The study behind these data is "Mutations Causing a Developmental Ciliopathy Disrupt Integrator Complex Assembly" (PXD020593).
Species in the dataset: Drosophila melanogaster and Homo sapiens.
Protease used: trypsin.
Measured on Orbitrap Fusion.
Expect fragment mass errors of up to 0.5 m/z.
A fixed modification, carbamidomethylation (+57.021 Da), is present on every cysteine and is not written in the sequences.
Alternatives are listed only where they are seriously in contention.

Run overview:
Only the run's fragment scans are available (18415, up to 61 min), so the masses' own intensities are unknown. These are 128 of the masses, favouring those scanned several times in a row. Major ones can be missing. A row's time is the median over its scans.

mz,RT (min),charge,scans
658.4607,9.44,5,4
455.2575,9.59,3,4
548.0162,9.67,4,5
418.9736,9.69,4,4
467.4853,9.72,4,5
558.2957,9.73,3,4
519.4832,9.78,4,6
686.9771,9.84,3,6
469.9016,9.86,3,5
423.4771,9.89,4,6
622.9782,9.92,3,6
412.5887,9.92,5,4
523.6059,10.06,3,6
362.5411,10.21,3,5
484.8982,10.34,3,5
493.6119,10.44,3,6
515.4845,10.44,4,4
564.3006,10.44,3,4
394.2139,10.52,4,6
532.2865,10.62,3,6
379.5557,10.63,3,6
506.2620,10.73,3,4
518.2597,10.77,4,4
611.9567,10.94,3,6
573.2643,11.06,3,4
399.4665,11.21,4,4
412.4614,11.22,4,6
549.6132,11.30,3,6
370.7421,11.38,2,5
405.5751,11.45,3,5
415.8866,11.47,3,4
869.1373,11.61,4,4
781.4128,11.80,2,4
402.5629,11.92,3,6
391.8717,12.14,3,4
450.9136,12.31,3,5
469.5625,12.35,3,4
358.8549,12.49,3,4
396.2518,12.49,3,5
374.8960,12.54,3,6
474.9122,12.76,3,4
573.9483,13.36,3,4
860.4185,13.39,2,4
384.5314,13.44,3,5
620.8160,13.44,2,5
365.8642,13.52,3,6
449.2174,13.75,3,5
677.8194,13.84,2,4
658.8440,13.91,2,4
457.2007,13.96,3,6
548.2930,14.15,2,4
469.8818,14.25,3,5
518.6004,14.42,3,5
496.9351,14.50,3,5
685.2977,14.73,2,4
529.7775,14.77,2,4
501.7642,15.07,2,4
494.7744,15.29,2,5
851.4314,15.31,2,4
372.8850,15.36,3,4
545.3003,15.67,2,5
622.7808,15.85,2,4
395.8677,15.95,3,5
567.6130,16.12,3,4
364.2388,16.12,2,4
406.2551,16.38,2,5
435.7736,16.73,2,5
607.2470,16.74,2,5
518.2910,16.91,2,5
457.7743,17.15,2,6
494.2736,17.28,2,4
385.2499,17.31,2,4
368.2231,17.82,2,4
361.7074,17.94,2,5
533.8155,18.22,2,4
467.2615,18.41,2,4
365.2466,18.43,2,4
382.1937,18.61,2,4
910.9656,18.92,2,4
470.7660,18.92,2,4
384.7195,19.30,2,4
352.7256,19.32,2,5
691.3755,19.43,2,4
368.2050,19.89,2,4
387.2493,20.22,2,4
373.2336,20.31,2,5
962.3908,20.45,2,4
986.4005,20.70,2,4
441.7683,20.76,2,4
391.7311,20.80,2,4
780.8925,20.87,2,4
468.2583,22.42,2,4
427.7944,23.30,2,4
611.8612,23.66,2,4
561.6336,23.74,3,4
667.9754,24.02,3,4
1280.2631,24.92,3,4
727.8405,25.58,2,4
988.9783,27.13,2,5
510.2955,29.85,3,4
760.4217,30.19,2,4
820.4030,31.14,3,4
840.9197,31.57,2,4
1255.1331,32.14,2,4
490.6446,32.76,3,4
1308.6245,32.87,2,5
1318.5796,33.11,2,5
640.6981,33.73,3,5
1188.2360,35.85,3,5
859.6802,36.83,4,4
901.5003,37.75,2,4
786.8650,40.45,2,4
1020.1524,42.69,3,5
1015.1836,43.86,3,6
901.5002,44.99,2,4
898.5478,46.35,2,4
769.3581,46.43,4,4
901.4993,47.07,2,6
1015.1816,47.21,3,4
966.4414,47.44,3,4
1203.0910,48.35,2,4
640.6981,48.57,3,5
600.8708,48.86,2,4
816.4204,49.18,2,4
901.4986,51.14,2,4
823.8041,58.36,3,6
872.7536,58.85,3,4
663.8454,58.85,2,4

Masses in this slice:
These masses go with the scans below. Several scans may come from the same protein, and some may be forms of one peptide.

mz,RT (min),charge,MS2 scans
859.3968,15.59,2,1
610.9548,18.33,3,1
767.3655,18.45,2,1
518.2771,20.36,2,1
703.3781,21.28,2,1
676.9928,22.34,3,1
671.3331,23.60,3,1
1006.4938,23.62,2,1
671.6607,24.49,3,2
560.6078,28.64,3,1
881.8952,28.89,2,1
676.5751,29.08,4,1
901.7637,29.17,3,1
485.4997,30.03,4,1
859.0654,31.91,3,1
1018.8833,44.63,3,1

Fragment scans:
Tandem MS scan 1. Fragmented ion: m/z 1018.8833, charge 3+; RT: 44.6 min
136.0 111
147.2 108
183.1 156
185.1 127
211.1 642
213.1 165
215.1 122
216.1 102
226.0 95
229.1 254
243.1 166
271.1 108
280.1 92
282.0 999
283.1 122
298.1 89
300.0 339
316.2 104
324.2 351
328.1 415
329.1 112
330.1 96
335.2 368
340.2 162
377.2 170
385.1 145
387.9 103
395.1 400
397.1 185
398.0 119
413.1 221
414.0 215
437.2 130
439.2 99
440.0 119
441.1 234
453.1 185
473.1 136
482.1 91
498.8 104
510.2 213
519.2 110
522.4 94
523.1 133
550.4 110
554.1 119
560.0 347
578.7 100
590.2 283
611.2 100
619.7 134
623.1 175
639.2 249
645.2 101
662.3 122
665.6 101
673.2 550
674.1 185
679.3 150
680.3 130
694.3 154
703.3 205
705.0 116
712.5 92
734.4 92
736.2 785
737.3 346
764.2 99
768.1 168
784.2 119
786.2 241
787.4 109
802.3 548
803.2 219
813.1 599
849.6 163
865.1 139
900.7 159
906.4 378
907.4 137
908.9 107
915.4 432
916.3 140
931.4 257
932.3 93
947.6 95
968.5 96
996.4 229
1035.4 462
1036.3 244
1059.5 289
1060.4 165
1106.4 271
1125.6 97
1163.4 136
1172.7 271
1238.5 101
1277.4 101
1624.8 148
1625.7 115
Ranking: {"IEPLWYLPIIPMVLVNGAEGIGTGWSTK": "high"}
Interpreted peaks: {"335.2": "y(3)", "679.3": "y(6)", "736.2": "y(7)", "906.4": "y(9)", "1035.4": "y(10)", "1106.4": "y(11)", "1163.4": "y(12)", "1277.4": "y(13)", "908.9": "y(18)++", "243.1": "b(2)", "453.1": "b(4)", "639.2": "b(5)", "802.3": "b(6)", "915.4": "b(7)", "1125.6": "b(9)", "215.1": "a(2)", "611.2": "a(5)", "340.2": "b(3) or y(6)++", "136.0": "Imm-Y", "737.3": "y(7) iso1", "803.2": "b(6) iso1", "907.4": "y(9) iso1", "916.3": "b(7) iso1", "1036.3": "y(10) iso1"}

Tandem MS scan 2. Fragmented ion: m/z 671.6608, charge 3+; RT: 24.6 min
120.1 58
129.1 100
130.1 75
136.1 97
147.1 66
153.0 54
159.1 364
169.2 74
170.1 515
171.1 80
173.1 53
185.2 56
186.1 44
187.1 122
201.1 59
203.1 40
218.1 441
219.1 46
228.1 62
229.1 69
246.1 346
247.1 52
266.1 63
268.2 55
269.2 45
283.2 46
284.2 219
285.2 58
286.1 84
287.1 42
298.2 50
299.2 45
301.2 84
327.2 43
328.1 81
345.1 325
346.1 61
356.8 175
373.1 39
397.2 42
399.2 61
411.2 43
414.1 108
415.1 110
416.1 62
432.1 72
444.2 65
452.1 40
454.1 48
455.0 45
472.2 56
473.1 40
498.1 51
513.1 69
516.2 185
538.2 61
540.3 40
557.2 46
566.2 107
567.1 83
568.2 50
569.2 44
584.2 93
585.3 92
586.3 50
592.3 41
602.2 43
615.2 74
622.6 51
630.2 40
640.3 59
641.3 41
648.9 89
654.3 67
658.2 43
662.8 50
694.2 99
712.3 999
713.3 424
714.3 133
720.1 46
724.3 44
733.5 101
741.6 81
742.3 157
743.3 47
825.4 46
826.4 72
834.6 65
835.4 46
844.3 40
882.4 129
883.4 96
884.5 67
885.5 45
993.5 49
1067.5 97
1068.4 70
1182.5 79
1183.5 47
Ranking: {"NMVSVWNN(+0.98)GQGIPVTMHK": "fairly high"}
Interpreted peaks: {"147.1": "y(1)", "284.2": "y(2)", "415.1": "y(3)", "516.2": "y(4)", "615.2": "y(5)", "712.3": "y(6)", "825.4": "y(7)", "882.4": "y(8)", "1067.5": "y(10)", "1182.5": "y(11)", "648.9": "y(12)++", "742.3": "y(13)++", "246.1": "b(2)", "345.1": "b(3)", "432.1": "b(4)", "566.2": "b(10)++", "129.1": "y(1)-H2O", "694.2": "y(6)-H2O", "328.1": "b(3)-NH3", "414.1": "b(4)-H2O", "218.1": "a(2)", "356.8": "y(6)++ or y(10)+++", "159.1": "Imm-W", "713.3": "y(6) iso1", "1068.4": "y(10) iso1", "1183.5": "y(11) iso1"}

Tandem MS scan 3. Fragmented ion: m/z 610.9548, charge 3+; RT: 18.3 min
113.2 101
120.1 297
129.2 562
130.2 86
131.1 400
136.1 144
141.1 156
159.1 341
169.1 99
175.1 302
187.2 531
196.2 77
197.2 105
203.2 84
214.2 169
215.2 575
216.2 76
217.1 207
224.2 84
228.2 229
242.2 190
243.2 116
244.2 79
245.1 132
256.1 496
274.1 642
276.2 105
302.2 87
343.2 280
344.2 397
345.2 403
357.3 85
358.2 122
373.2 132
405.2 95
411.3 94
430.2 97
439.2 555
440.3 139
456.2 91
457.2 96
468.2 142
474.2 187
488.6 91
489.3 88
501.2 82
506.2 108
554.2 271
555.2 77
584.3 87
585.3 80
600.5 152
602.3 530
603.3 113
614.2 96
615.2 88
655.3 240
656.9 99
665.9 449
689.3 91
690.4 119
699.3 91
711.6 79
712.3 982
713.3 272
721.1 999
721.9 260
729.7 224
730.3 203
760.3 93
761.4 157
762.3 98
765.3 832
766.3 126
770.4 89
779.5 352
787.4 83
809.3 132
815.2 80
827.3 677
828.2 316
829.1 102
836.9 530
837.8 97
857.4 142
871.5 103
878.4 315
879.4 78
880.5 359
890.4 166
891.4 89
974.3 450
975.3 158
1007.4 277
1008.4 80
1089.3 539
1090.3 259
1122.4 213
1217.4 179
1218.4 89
Ranking: {"ASDVQIKDFN(+0.98)GTDYTR": "high"}
Interpreted peaks: {"175.1": "y(1)", "276.2": "y(2)", "439.2": "y(3)", "554.2": "y(4)", "655.3": "y(5)", "712.3": "y(6)", "827.3": "y(7)", "974.3": "y(8)", "1089.3": "y(9)", "665.9": "y(11)++", "730.3": "y(12)++", "779.5": "y(13)++", "836.9": "y(14)++", "880.5": "y(15)++", "159.1": "b(2)", "274.1": "b(3)", "373.2": "b(4)", "501.2": "b(5)", "857.4": "b(8)", "141.1": "b(2)-H2O", "256.1": "b(3)-H2O", "131.1": "a(2)", "120.1": "Imm-F", "136.1": "Imm-Y", "440.3": "y(3) iso1", "555.2": "y(4) iso1", "713.3": "y(6) iso1", "828.2": "y(7) iso1", "975.3": "y(8) iso1", "1090.3": "y(9) iso1"}

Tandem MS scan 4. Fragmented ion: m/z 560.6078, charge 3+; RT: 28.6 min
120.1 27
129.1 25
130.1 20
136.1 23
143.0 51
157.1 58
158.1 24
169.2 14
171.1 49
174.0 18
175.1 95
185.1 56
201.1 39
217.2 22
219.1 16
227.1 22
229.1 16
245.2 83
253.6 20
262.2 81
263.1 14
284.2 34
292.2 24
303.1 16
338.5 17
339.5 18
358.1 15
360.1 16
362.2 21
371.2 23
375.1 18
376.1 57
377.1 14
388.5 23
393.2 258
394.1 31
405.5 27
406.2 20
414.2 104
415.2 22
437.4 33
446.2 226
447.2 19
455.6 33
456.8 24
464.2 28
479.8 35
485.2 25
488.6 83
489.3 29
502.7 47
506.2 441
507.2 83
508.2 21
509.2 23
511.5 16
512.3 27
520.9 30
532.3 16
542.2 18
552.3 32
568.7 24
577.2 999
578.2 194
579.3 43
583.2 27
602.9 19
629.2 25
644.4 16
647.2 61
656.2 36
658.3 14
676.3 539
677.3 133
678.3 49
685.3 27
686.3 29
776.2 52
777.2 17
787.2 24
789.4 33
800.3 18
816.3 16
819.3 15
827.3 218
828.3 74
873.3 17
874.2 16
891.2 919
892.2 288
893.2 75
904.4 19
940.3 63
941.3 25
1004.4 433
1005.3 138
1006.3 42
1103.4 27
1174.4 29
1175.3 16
Ranking: {"M(+15.99)DRLDEDIVALMSR": "high"}
Interpreted peaks: {"175.1": "y(1)", "262.2": "y(2)", "393.2": "y(3)", "506.2": "y(4)", "253.6": "y(4)++", "577.2": "y(5)", "676.3": "y(6)", "789.4": "y(7)", "904.4": "y(8)", "647.2": "b(5)", "776.2": "b(6)", "891.2": "b(7)", "446.2": "b(7)++", "1004.4": "b(8)", "502.7": "b(8)++", "1103.4": "b(9)", "552.3": "b(9)++", "1174.4": "b(10)", "157.1": "y(1)-H2O", "376.1": "y(3)-NH3", "629.2": "b(5)-H2O", "377.1": "y(3)-NH3 iso1", "394.1": "y(3) iso1", "507.2": "y(4) iso1", "578.2": "y(5) iso1", "677.3": "y(6) iso1", "777.2": "b(6) iso1", "892.2": "b(7) iso1", "1005.3": "b(8) iso1", "1175.3": "b(10) iso1"}

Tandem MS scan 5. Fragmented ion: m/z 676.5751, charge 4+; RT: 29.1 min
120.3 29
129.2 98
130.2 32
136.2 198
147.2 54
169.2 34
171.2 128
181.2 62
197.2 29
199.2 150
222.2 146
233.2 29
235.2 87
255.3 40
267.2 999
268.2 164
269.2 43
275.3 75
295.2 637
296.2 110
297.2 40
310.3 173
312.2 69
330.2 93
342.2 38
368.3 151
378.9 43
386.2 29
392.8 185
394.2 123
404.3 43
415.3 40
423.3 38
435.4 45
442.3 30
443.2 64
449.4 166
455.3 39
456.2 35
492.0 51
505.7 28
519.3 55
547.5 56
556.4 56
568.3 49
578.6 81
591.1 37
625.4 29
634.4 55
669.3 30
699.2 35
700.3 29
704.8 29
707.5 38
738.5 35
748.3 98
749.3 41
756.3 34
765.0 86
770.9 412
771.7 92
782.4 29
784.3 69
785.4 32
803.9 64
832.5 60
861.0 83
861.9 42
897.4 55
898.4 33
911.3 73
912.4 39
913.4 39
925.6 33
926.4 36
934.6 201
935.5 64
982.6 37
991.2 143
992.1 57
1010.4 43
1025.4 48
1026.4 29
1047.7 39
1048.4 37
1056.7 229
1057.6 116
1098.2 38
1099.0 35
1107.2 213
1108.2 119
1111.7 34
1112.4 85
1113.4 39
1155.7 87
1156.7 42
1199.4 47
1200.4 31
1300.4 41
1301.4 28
Ranking: {"MYVPTMIFGHLLTSSNYNDDEKK": "high"}
Interpreted peaks: {"147.2": "y(1)", "275.3": "y(2)", "404.3": "y(3)", "519.3": "y(4)", "634.4": "y(5)", "748.3": "y(6)", "911.3": "y(7)", "1025.4": "y(8)", "1112.4": "y(9)", "1199.4": "y(10)", "1300.4": "y(11)", "707.5": "y(12)++", "832.5": "y(14)++", "861.0": "y(15)++", "934.6": "y(16)++", "991.2": "y(17)++", "1056.7": "y(18)++", "1107.2": "y(19)++", "1155.7": "y(20)++", "770.9": "y(20)+++", "295.2": "b(2)", "394.2": "b(3)", "386.2": "y(3)-H2O", "267.2": "a(2)", "129.2": "y(1)-H2O or y(2)-H2O++", "136.2": "Imm-Y", "749.3": "y(6) iso1", "912.4": "y(7) iso1", "1026.4": "y(8) iso1", "1113.4": "y(9) iso1", "1200.4": "y(10) iso1", "1301.4": "y(11) iso1"}

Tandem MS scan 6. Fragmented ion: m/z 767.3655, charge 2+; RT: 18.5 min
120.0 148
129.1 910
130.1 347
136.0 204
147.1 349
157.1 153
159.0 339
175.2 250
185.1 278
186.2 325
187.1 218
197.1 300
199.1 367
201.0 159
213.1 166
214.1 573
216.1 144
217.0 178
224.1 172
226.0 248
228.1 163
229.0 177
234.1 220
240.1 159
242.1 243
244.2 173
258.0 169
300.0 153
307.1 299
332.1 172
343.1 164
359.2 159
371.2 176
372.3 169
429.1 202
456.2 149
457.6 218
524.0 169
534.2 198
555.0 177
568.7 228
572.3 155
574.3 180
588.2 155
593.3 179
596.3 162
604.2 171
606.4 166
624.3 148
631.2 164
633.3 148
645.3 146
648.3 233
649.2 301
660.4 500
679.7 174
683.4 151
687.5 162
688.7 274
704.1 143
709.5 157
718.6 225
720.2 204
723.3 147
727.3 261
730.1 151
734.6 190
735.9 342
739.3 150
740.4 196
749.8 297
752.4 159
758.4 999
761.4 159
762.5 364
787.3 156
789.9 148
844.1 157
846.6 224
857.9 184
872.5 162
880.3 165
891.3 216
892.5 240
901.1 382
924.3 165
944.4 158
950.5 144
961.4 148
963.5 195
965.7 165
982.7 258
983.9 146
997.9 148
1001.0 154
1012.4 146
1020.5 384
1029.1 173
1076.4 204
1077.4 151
Ranking: {"QLSENAEIN(+0.98)NLCK": "low", "QLSEN(+0.98)AEINNLCK": "low"}
Too few site-determining ions to place the modification firmly.
Interpreted peaks, assuming the first: {"147.1": "y(1)", "307.1": "y(2)", "534.2": "y(4)", "649.2": "y(5)", "762.5": "y(6)", "891.3": "y(7)", "1076.4": "y(9)", "242.1": "b(2)", "572.3": "b(5)", "129.1": "y(1)-H2O", "631.2": "y(5)-H2O", "944.4": "y(8)-H2O", "224.1": "b(2)-H2O", "214.1": "a(2)", "758.4": "parent-H2O++", "1077.4": "y(9) iso1"}

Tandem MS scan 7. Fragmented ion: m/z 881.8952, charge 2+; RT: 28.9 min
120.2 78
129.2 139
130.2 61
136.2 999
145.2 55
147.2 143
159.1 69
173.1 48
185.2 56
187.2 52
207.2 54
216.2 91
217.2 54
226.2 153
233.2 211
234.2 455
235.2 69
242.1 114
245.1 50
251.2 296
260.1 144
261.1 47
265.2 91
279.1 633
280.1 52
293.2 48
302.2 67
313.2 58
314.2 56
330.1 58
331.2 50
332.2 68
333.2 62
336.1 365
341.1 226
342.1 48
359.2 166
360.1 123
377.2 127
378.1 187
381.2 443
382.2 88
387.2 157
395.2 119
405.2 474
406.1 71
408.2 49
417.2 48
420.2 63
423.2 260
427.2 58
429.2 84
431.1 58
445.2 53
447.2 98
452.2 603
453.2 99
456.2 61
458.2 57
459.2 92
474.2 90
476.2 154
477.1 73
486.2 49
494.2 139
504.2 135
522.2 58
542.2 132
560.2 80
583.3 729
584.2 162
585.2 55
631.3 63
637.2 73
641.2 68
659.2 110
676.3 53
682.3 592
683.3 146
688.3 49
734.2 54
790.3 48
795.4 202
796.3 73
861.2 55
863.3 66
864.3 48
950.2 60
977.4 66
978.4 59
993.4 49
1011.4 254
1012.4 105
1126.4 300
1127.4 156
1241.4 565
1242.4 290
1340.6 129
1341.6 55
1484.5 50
Ranking: {"YDGSVDDESIVMAFSK": "high"}
Interpreted peaks: {"147.2": "y(1)", "234.2": "y(2)", "381.2": "y(3)", "452.2": "y(4)", "583.3": "y(5)", "682.3": "y(6)", "795.4": "y(7)", "1011.4": "y(9)", "1126.4": "y(10)", "1241.4": "y(11)", "1340.6": "y(12)", "279.1": "b(2)", "336.1": "b(3)", "423.2": "b(4)", "522.2": "b(5)", "637.2": "b(6)", "216.2": "y(2)-H2O", "993.4": "y(9)-H2O", "405.2": "b(4)-H2O", "504.2": "b(5)-H2O", "734.2": "b(7)-H2O", "863.3": "b(8)-H2O", "950.2": "b(9)-H2O", "251.2": "a(2)", "395.2": "a(4)", "494.2": "a(5)", "120.2": "Imm-F", "382.2": "y(3) iso1", "453.2": "y(4) iso1", "584.2": "y(5) iso1", "683.3": "y(6) iso1", "796.3": "y(7) iso1", "1012.4": "y(9) iso1", "1127.4": "y(10) iso1", "1242.4": "y(11) iso1", "1341.6": "y(12) iso1"}

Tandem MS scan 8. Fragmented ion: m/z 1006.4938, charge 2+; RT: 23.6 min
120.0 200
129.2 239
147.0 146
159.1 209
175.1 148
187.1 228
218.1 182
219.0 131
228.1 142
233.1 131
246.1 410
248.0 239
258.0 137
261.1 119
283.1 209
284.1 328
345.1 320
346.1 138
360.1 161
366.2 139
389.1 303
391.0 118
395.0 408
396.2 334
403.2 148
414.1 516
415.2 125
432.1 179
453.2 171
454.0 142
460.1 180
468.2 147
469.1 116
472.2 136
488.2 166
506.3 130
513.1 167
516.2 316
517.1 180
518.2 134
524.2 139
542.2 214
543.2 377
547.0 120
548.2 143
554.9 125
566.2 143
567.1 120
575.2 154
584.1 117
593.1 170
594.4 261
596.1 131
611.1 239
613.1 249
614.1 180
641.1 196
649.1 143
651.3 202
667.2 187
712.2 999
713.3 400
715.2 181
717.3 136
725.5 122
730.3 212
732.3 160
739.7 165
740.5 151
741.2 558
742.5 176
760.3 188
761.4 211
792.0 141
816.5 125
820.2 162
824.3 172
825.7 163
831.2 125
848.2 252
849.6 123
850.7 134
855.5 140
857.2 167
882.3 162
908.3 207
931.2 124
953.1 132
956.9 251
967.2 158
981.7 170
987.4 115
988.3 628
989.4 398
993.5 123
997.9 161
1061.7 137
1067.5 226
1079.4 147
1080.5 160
Relative to scan 2, the neutral mass is about 0.99 Da lighter. Recurring here: scan 2's b(3), b(4), y(1), y(2), y(4), y(6), y(8) and y(10).
Ranking: {"NMVSVWNNGQGIPVTMHK": "high"}
Interpreted peaks: {"147.0": "y(1)", "284.1": "y(2)", "516.2": "y(4)", "712.2": "y(6)", "882.3": "y(8)", "1067.5": "y(10)", "741.2": "y(13)++", "246.1": "b(2)", "345.1": "b(3)", "432.1": "b(4)", "717.3": "b(6)", "831.2": "b(7)", "993.5": "y(9)-NH3", "228.1": "b(2)-H2O", "414.1": "b(4)-H2O", "218.1": "a(2)", "159.1": "Imm-W", "713.3": "y(6) iso1"}

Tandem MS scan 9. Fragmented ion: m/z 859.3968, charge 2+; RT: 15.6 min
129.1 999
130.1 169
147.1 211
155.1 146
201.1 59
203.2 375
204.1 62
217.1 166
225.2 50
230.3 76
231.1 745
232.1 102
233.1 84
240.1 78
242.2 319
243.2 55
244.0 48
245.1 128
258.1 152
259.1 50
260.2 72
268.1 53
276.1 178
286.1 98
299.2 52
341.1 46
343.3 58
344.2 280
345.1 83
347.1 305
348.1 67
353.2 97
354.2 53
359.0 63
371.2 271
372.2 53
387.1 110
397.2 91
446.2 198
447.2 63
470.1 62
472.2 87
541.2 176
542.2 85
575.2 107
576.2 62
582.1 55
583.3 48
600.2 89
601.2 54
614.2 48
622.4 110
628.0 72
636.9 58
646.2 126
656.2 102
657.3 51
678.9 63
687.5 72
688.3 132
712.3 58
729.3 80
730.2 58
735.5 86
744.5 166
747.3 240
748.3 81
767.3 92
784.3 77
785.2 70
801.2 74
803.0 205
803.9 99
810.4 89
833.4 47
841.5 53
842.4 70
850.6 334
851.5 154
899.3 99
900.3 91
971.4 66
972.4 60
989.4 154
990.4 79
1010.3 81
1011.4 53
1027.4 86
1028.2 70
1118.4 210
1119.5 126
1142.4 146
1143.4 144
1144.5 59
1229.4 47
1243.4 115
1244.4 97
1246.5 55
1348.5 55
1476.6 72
Ranking: {"VMIMTDQDQDGSHIK": "high"}
Interpreted peaks: {"147.1": "y(1)", "260.2": "y(2)", "397.2": "y(3)", "541.2": "y(5)", "656.2": "y(6)", "784.3": "y(7)", "899.3": "y(8)", "1027.4": "y(9)", "1142.4": "y(10)", "1243.4": "y(11)", "622.4": "y(11)++", "688.3": "y(12)++", "744.5": "y(13)++", "810.4": "y(14)++", "231.1": "b(2)", "344.2": "b(3)", "576.2": "b(5)", "129.1": "y(1)-H2O", "242.2": "y(2)-H2O", "735.5": "y(13)-H2O++", "801.2": "b(7)-H2O", "203.2": "a(2)", "850.6": "parent-H2O++", "542.2": "y(5) iso1", "657.3": "y(6) iso1", "1028.2": "y(9) iso1", "1244.4": "y(11) iso1"}

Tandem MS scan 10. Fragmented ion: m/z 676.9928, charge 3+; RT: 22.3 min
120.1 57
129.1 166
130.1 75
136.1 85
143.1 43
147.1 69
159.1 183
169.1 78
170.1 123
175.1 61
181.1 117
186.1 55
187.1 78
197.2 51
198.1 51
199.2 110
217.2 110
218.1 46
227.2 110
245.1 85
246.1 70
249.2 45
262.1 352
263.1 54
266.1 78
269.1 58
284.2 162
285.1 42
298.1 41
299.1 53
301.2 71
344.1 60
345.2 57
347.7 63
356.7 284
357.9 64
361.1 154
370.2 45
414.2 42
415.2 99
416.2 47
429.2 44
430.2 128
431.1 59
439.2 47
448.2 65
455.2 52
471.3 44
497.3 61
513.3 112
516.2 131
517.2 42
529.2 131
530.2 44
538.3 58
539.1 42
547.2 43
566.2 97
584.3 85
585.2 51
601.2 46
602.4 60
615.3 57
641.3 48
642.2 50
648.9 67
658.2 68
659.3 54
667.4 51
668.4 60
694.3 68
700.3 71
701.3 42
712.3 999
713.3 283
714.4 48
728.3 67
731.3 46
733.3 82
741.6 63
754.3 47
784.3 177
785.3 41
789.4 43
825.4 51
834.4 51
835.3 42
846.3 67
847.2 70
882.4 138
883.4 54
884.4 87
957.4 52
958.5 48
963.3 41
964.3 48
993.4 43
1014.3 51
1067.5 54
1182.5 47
Relative to scan 2, this peptide measures about 16.00 Da heavier. Recurring here: that scan's y(4), y(5), y(6), y(7), y(8), y(10), y(11) and y(12)++. Moved by the same mass: that scan's b(2) to 262.1, b(3) to 361.1, b(4) to 448.2.
Ranking: {"NM(+15.99)VSVWNN(+0.98)GQGIPVTMHK": "fairly high"}
Interpreted peaks: {"147.1": "y(1)", "284.2": "y(2)", "415.2": "y(3)", "516.2": "y(4)", "615.3": "y(5)", "712.3": "y(6)", "825.4": "y(7)", "882.4": "y(8)", "1067.5": "y(10)", "1182.5": "y(11)", "648.9": "y(12)++", "884.4": "y(16)++", "262.1": "b(2)", "361.1": "b(3)", "181.1": "b(3)++", "448.2": "b(4)", "547.2": "b(5)", "733.3": "b(6)", "129.1": "y(1)-H2O", "266.1": "y(2)-H2O", "694.3": "y(6)-H2O", "245.1": "b(2)-NH3", "344.1": "b(3)-NH3", "430.2": "b(4)-H2O", "529.2": "b(5)-H2O", "356.7": "y(6)++ or y(10)+++", "159.1": "Imm-W", "517.2": "y(4) iso1", "713.3": "y(6) iso1", "883.4": "y(8) iso1"}

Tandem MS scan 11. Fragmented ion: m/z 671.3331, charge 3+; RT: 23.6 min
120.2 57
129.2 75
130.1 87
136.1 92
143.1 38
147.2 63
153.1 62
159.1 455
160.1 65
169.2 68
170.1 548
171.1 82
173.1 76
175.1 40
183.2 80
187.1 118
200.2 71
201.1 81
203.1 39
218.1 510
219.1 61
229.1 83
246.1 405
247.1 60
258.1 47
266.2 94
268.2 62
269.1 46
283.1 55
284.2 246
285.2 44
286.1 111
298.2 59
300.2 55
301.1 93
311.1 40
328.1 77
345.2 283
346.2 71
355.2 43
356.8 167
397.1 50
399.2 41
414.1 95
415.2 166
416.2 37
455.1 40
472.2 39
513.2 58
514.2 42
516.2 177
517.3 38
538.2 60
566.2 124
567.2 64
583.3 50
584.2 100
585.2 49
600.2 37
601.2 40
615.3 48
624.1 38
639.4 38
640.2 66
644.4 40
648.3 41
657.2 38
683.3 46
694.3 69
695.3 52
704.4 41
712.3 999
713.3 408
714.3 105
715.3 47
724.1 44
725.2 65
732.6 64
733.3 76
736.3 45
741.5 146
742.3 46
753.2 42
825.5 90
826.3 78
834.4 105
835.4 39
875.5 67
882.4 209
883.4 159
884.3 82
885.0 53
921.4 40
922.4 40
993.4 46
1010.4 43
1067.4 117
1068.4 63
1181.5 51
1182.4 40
Same neutral mass as scan 8, in a different charge state and at about the same time. Recurring here: that scan's b(3), y(1), y(2), y(4), y(6), y(8), y(10) and y(13)++.
Ranking: {"NMVSVWNNGQGIPVTMHK": "high"}
Interpreted peaks: {"147.2": "y(1)", "284.2": "y(2)", "415.2": "y(3)", "516.2": "y(4)", "615.3": "y(5)", "712.3": "y(6)", "825.5": "y(7)", "882.4": "y(8)", "1067.4": "y(10)", "648.3": "y(12)++", "741.5": "y(13)++", "834.4": "y(15)++", "246.1": "b(2)", "345.2": "b(3)", "566.2": "b(10)++", "130.1": "y(1)-NH3", "397.1": "y(3)-H2O", "694.3": "y(6)-H2O", "229.1": "b(2)-NH3", "328.1": "b(3)-NH3", "414.1": "b(4)-H2O", "513.2": "b(5)-H2O", "218.1": "a(2)", "266.2": "y(2)-H2O or b(5)++", "356.8": "y(6)++ or y(10)+++", "159.1": "Imm-W", "416.2": "y(3) iso1", "517.3": "y(4) iso1", "713.3": "y(6) iso1", "1068.4": "y(10) iso1"}

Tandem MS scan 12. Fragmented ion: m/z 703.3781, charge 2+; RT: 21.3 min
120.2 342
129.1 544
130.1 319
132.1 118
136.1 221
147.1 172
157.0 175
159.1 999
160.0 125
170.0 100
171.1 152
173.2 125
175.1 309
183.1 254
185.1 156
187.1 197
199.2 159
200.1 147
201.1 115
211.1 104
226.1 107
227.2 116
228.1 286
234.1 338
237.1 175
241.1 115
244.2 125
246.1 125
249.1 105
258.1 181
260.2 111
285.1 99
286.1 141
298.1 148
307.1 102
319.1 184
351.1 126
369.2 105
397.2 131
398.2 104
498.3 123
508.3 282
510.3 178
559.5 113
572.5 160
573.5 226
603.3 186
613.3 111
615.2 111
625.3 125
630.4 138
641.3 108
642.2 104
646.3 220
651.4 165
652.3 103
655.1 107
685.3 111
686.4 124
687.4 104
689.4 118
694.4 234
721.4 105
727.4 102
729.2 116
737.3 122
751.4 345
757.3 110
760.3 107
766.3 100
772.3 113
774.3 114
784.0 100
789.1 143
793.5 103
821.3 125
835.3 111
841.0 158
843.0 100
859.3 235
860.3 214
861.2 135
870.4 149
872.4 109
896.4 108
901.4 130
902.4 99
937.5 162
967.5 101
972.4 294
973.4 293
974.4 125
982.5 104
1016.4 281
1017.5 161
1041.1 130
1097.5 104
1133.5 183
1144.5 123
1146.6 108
Ranking: {"NFKDYIDLHIK": "high"}
Interpreted peaks: {"147.1": "y(1)", "260.2": "y(2)", "397.2": "y(3)", "510.3": "y(4)", "625.3": "y(5)", "901.4": "y(7)", "1016.4": "y(8)", "1144.5": "y(9)", "896.4": "b(7)", "1146.6": "b(9)", "129.1": "y(1)-H2O", "244.2": "b(2)-H2O", "234.1": "a(2)", "694.4": "parent-H2O++", "120.2": "Imm-F", "136.1": "Imm-Y", "1017.5": "y(8) iso1"}

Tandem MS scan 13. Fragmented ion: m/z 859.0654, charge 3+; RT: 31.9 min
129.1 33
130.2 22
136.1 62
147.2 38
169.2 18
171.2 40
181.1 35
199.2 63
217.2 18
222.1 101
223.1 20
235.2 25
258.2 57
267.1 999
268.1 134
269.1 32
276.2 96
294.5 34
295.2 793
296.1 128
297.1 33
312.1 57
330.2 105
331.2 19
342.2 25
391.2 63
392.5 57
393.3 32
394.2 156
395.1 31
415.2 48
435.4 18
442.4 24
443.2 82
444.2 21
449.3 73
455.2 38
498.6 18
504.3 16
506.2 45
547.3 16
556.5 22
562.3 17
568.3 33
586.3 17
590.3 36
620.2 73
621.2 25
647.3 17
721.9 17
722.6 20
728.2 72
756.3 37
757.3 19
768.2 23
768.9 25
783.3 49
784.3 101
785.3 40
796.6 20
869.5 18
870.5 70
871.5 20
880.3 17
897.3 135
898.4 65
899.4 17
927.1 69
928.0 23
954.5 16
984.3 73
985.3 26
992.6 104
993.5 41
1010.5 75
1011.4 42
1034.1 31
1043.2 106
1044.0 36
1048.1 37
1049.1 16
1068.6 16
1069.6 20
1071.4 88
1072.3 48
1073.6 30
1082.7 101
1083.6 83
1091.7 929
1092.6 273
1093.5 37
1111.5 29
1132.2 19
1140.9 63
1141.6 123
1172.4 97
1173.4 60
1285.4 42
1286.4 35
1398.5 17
Relative to scan 5, the neutral mass is about 128.10 Da lighter. Recurring here: that scan's b(2), b(3) and y(1). Shifted by that mass: scan 5's y(3) to 276.2 (y(2) here), y(4) to 391.2 (y(3) here), y(5) to 506.2 (y(4) here), y(6) to 620.2 (y(5) here), y(7) to 783.3 (y(6) here).
Ranking: {"MYVPTMIFGHLLTSSNYNDDEK": "high"}
Interpreted peaks: {"147.2": "y(1)", "276.2": "y(2)", "391.2": "y(3)", "506.2": "y(4)", "620.2": "y(5)", "783.3": "y(6)", "897.3": "y(7)", "1071.4": "y(9)", "1172.4": "y(10)", "1285.4": "y(11)", "870.5": "y(15)++", "927.1": "y(16)++", "992.6": "y(17)++", "1043.2": "y(18)++", "1091.7": "y(19)++", "295.2": "b(2)", "394.2": "b(3)", "129.1": "y(1)-H2O", "258.2": "y(2)-H2O", "1082.7": "y(19)-H2O++", "267.1": "a(2)", "136.1": "Imm-Y", "395.1": "b(3) iso1", "621.2": "y(5) iso1", "898.4": "y(7) iso1", "1072.3": "y(9) iso1", "1173.4": "y(10) iso1", "1286.4": "y(11) iso1"}

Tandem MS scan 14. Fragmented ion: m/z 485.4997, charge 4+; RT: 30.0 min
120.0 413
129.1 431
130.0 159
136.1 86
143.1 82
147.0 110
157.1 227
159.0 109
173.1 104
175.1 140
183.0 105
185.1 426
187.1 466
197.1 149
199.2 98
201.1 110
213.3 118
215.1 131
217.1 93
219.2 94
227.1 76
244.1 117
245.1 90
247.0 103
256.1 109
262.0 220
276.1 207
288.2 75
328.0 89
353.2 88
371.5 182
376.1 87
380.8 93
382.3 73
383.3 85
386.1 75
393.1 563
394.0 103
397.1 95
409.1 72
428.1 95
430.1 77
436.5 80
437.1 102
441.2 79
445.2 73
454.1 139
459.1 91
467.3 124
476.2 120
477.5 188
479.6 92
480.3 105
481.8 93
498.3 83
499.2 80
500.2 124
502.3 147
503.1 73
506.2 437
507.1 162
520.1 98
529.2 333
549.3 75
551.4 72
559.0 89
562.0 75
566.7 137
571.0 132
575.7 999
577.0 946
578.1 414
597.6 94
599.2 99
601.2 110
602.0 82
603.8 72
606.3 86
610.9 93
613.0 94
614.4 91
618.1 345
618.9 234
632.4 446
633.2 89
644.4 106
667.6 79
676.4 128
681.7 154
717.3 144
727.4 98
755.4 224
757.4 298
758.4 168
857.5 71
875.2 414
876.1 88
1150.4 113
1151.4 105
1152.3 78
Against scan 4, the neutral mass is about 259.17 Da heavier. Recurring here: that scan's y(1), y(2), y(3), y(4), y(5) and y(6). Shifted by that mass, divided by the ion's charge: that scan's b(7) to 1150.4 (b(9) here), b(7)++ to 575.7 (b(9)++ here), b(8)++ to 632.4 (b(10)++ here), b(9)++ to 681.7 (b(11)++ here).
Ranking: {"FKMDRLDEDIVALMSR": "high"}
Interpreted peaks: {"175.1": "y(1)", "262.0": "y(2)", "393.1": "y(3)", "197.1": "y(3)++", "506.2": "y(4)", "577.0": "y(5)", "676.4": "y(6)", "276.1": "b(2)", "1150.4": "b(9)", "575.7": "b(9)++", "632.4": "b(10)++", "681.7": "b(11)++", "717.3": "b(12)++", "157.1": "y(1)-H2O", "120.0": "Imm-F", "394.0": "y(3) iso1", "507.1": "y(4) iso1", "578.1": "y(5) iso1"}

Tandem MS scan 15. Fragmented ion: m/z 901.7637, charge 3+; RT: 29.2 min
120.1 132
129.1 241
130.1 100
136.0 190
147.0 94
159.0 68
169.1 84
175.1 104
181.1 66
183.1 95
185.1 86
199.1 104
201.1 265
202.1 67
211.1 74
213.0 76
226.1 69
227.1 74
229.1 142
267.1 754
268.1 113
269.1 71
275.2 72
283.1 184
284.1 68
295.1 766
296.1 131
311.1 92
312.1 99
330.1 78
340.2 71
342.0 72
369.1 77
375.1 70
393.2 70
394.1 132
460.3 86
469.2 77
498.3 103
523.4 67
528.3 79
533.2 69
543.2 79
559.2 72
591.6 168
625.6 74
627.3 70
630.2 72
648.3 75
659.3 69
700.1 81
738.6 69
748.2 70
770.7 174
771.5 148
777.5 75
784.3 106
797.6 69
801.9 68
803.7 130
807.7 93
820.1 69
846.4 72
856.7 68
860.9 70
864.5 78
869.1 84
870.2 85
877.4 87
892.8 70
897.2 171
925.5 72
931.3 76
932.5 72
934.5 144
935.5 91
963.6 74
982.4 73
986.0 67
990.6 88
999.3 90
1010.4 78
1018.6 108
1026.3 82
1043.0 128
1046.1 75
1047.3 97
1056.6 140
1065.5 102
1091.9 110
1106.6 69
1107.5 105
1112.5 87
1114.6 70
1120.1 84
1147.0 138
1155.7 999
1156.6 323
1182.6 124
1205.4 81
Same neutral mass as scan 5, at another charge and at about the same time. The peaks in common include scan 5's y(2), y(6), y(9), y(15)++, y(16)++, y(18)++, y(19)++ and y(20)++.
Ranking: {"MYVPTMIFGHLLTSSNYNDDEKK": "high"}
Interpreted peaks: {"147.0": "y(1)", "275.2": "y(2)", "748.2": "y(6)", "1112.5": "y(9)", "860.9": "y(15)++", "934.5": "y(16)++", "1056.6": "y(18)++", "1107.5": "y(19)++", "1155.7": "y(20)++", "1205.4": "y(21)++", "295.1": "b(2)", "394.1": "b(3)", "897.2": "b(16)++", "129.1": "y(1)-H2O", "1182.6": "y(10)-NH3", "267.1": "a(2)", "120.1": "Imm-F", "136.0": "Imm-Y"}

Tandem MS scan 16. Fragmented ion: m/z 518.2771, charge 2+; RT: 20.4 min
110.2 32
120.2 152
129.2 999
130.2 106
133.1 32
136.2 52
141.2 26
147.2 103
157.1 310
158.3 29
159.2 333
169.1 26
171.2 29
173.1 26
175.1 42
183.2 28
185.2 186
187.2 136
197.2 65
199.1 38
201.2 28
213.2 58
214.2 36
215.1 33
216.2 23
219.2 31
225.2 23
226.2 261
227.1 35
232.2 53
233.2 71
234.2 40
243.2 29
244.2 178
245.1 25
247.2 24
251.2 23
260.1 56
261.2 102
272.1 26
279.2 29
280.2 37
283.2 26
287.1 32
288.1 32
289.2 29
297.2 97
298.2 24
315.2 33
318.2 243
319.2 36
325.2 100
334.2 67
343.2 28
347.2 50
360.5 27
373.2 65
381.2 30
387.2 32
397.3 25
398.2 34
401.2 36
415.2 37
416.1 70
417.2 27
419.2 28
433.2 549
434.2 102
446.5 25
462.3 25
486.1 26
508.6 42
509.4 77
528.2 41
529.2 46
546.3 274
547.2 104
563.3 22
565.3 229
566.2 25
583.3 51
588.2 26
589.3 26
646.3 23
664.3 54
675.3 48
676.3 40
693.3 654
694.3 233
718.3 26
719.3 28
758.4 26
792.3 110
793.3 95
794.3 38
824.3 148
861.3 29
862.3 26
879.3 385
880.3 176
Ranking: {"GVSVFLN(+0.98)GNK": "high"}
Interpreted peaks: {"147.2": "y(1)", "261.2": "y(2)", "318.2": "y(3)", "433.2": "y(4)", "546.3": "y(5)", "693.3": "y(6)", "792.3": "y(7)", "879.3": "y(8)", "157.1": "b(2)", "244.2": "b(3)", "343.2": "b(4)", "718.3": "b(7)", "226.2": "b(3)-H2O", "325.2": "b(4)-H2O", "758.4": "b(8)-NH3", "129.2": "a(2)", "315.2": "a(4)", "120.2": "Imm-F", "434.2": "y(4) iso1", "547.2": "y(5) iso1", "694.3": "y(6) iso1", "880.3": "y(8) iso1"}

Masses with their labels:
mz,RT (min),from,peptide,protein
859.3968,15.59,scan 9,VMIMTDQDQDGSHIK,Top2
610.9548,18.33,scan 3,ASDVQIKDFN(+0.98)GTDYTR,Top2
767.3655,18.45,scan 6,QLSENAEIN(+0.98)NLCK (site uncertain),Top2
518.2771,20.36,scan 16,GVSVFLN(+0.98)GNK,Top2
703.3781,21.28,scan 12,NFKDYIDLHIK,Top2
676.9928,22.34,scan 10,NM(+15.99)VSVWNN(+0.98)GQGIPVTMHK,Top2
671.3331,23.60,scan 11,NMVSVWNNGQGIPVTMHK,Top2
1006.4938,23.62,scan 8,NMVSVWNNGQGIPVTMHK,Top2
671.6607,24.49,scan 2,NMVSVWNN(+0.98)GQGIPVTMHK,Top2
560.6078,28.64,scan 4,M(+15.99)DRLDEDIVALMSR,Top2
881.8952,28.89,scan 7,YDGSVDDESIVMAFSK,Top2
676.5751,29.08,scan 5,MYVPTMIFGHLLTSSNYNDDEKK,Top2
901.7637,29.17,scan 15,MYVPTMIFGHLLTSSNYNDDEKK,Top2
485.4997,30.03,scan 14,FKMDRLDEDIVALMSR,Top2
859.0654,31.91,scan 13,MYVPTMIFGHLLTSSNYNDDEK,Top2
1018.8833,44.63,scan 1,IEPLWYLPIIPMVLVNGAEGIGTGWSTK,Top2

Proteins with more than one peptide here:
- Scans 1, 2, 3, 4, 5, 6, 7, 8, 9, 10, 11, 12, 13, 14, 15 and 16: 12 peptides of DNA topoisomerase 2 (Top2, P15348). These scans cover residues 95-112, 116-138, 182-197, 207-222, 233-242, 247-257, 480-492, 516-530, 620-635 and 816-843 of its 1447 residues.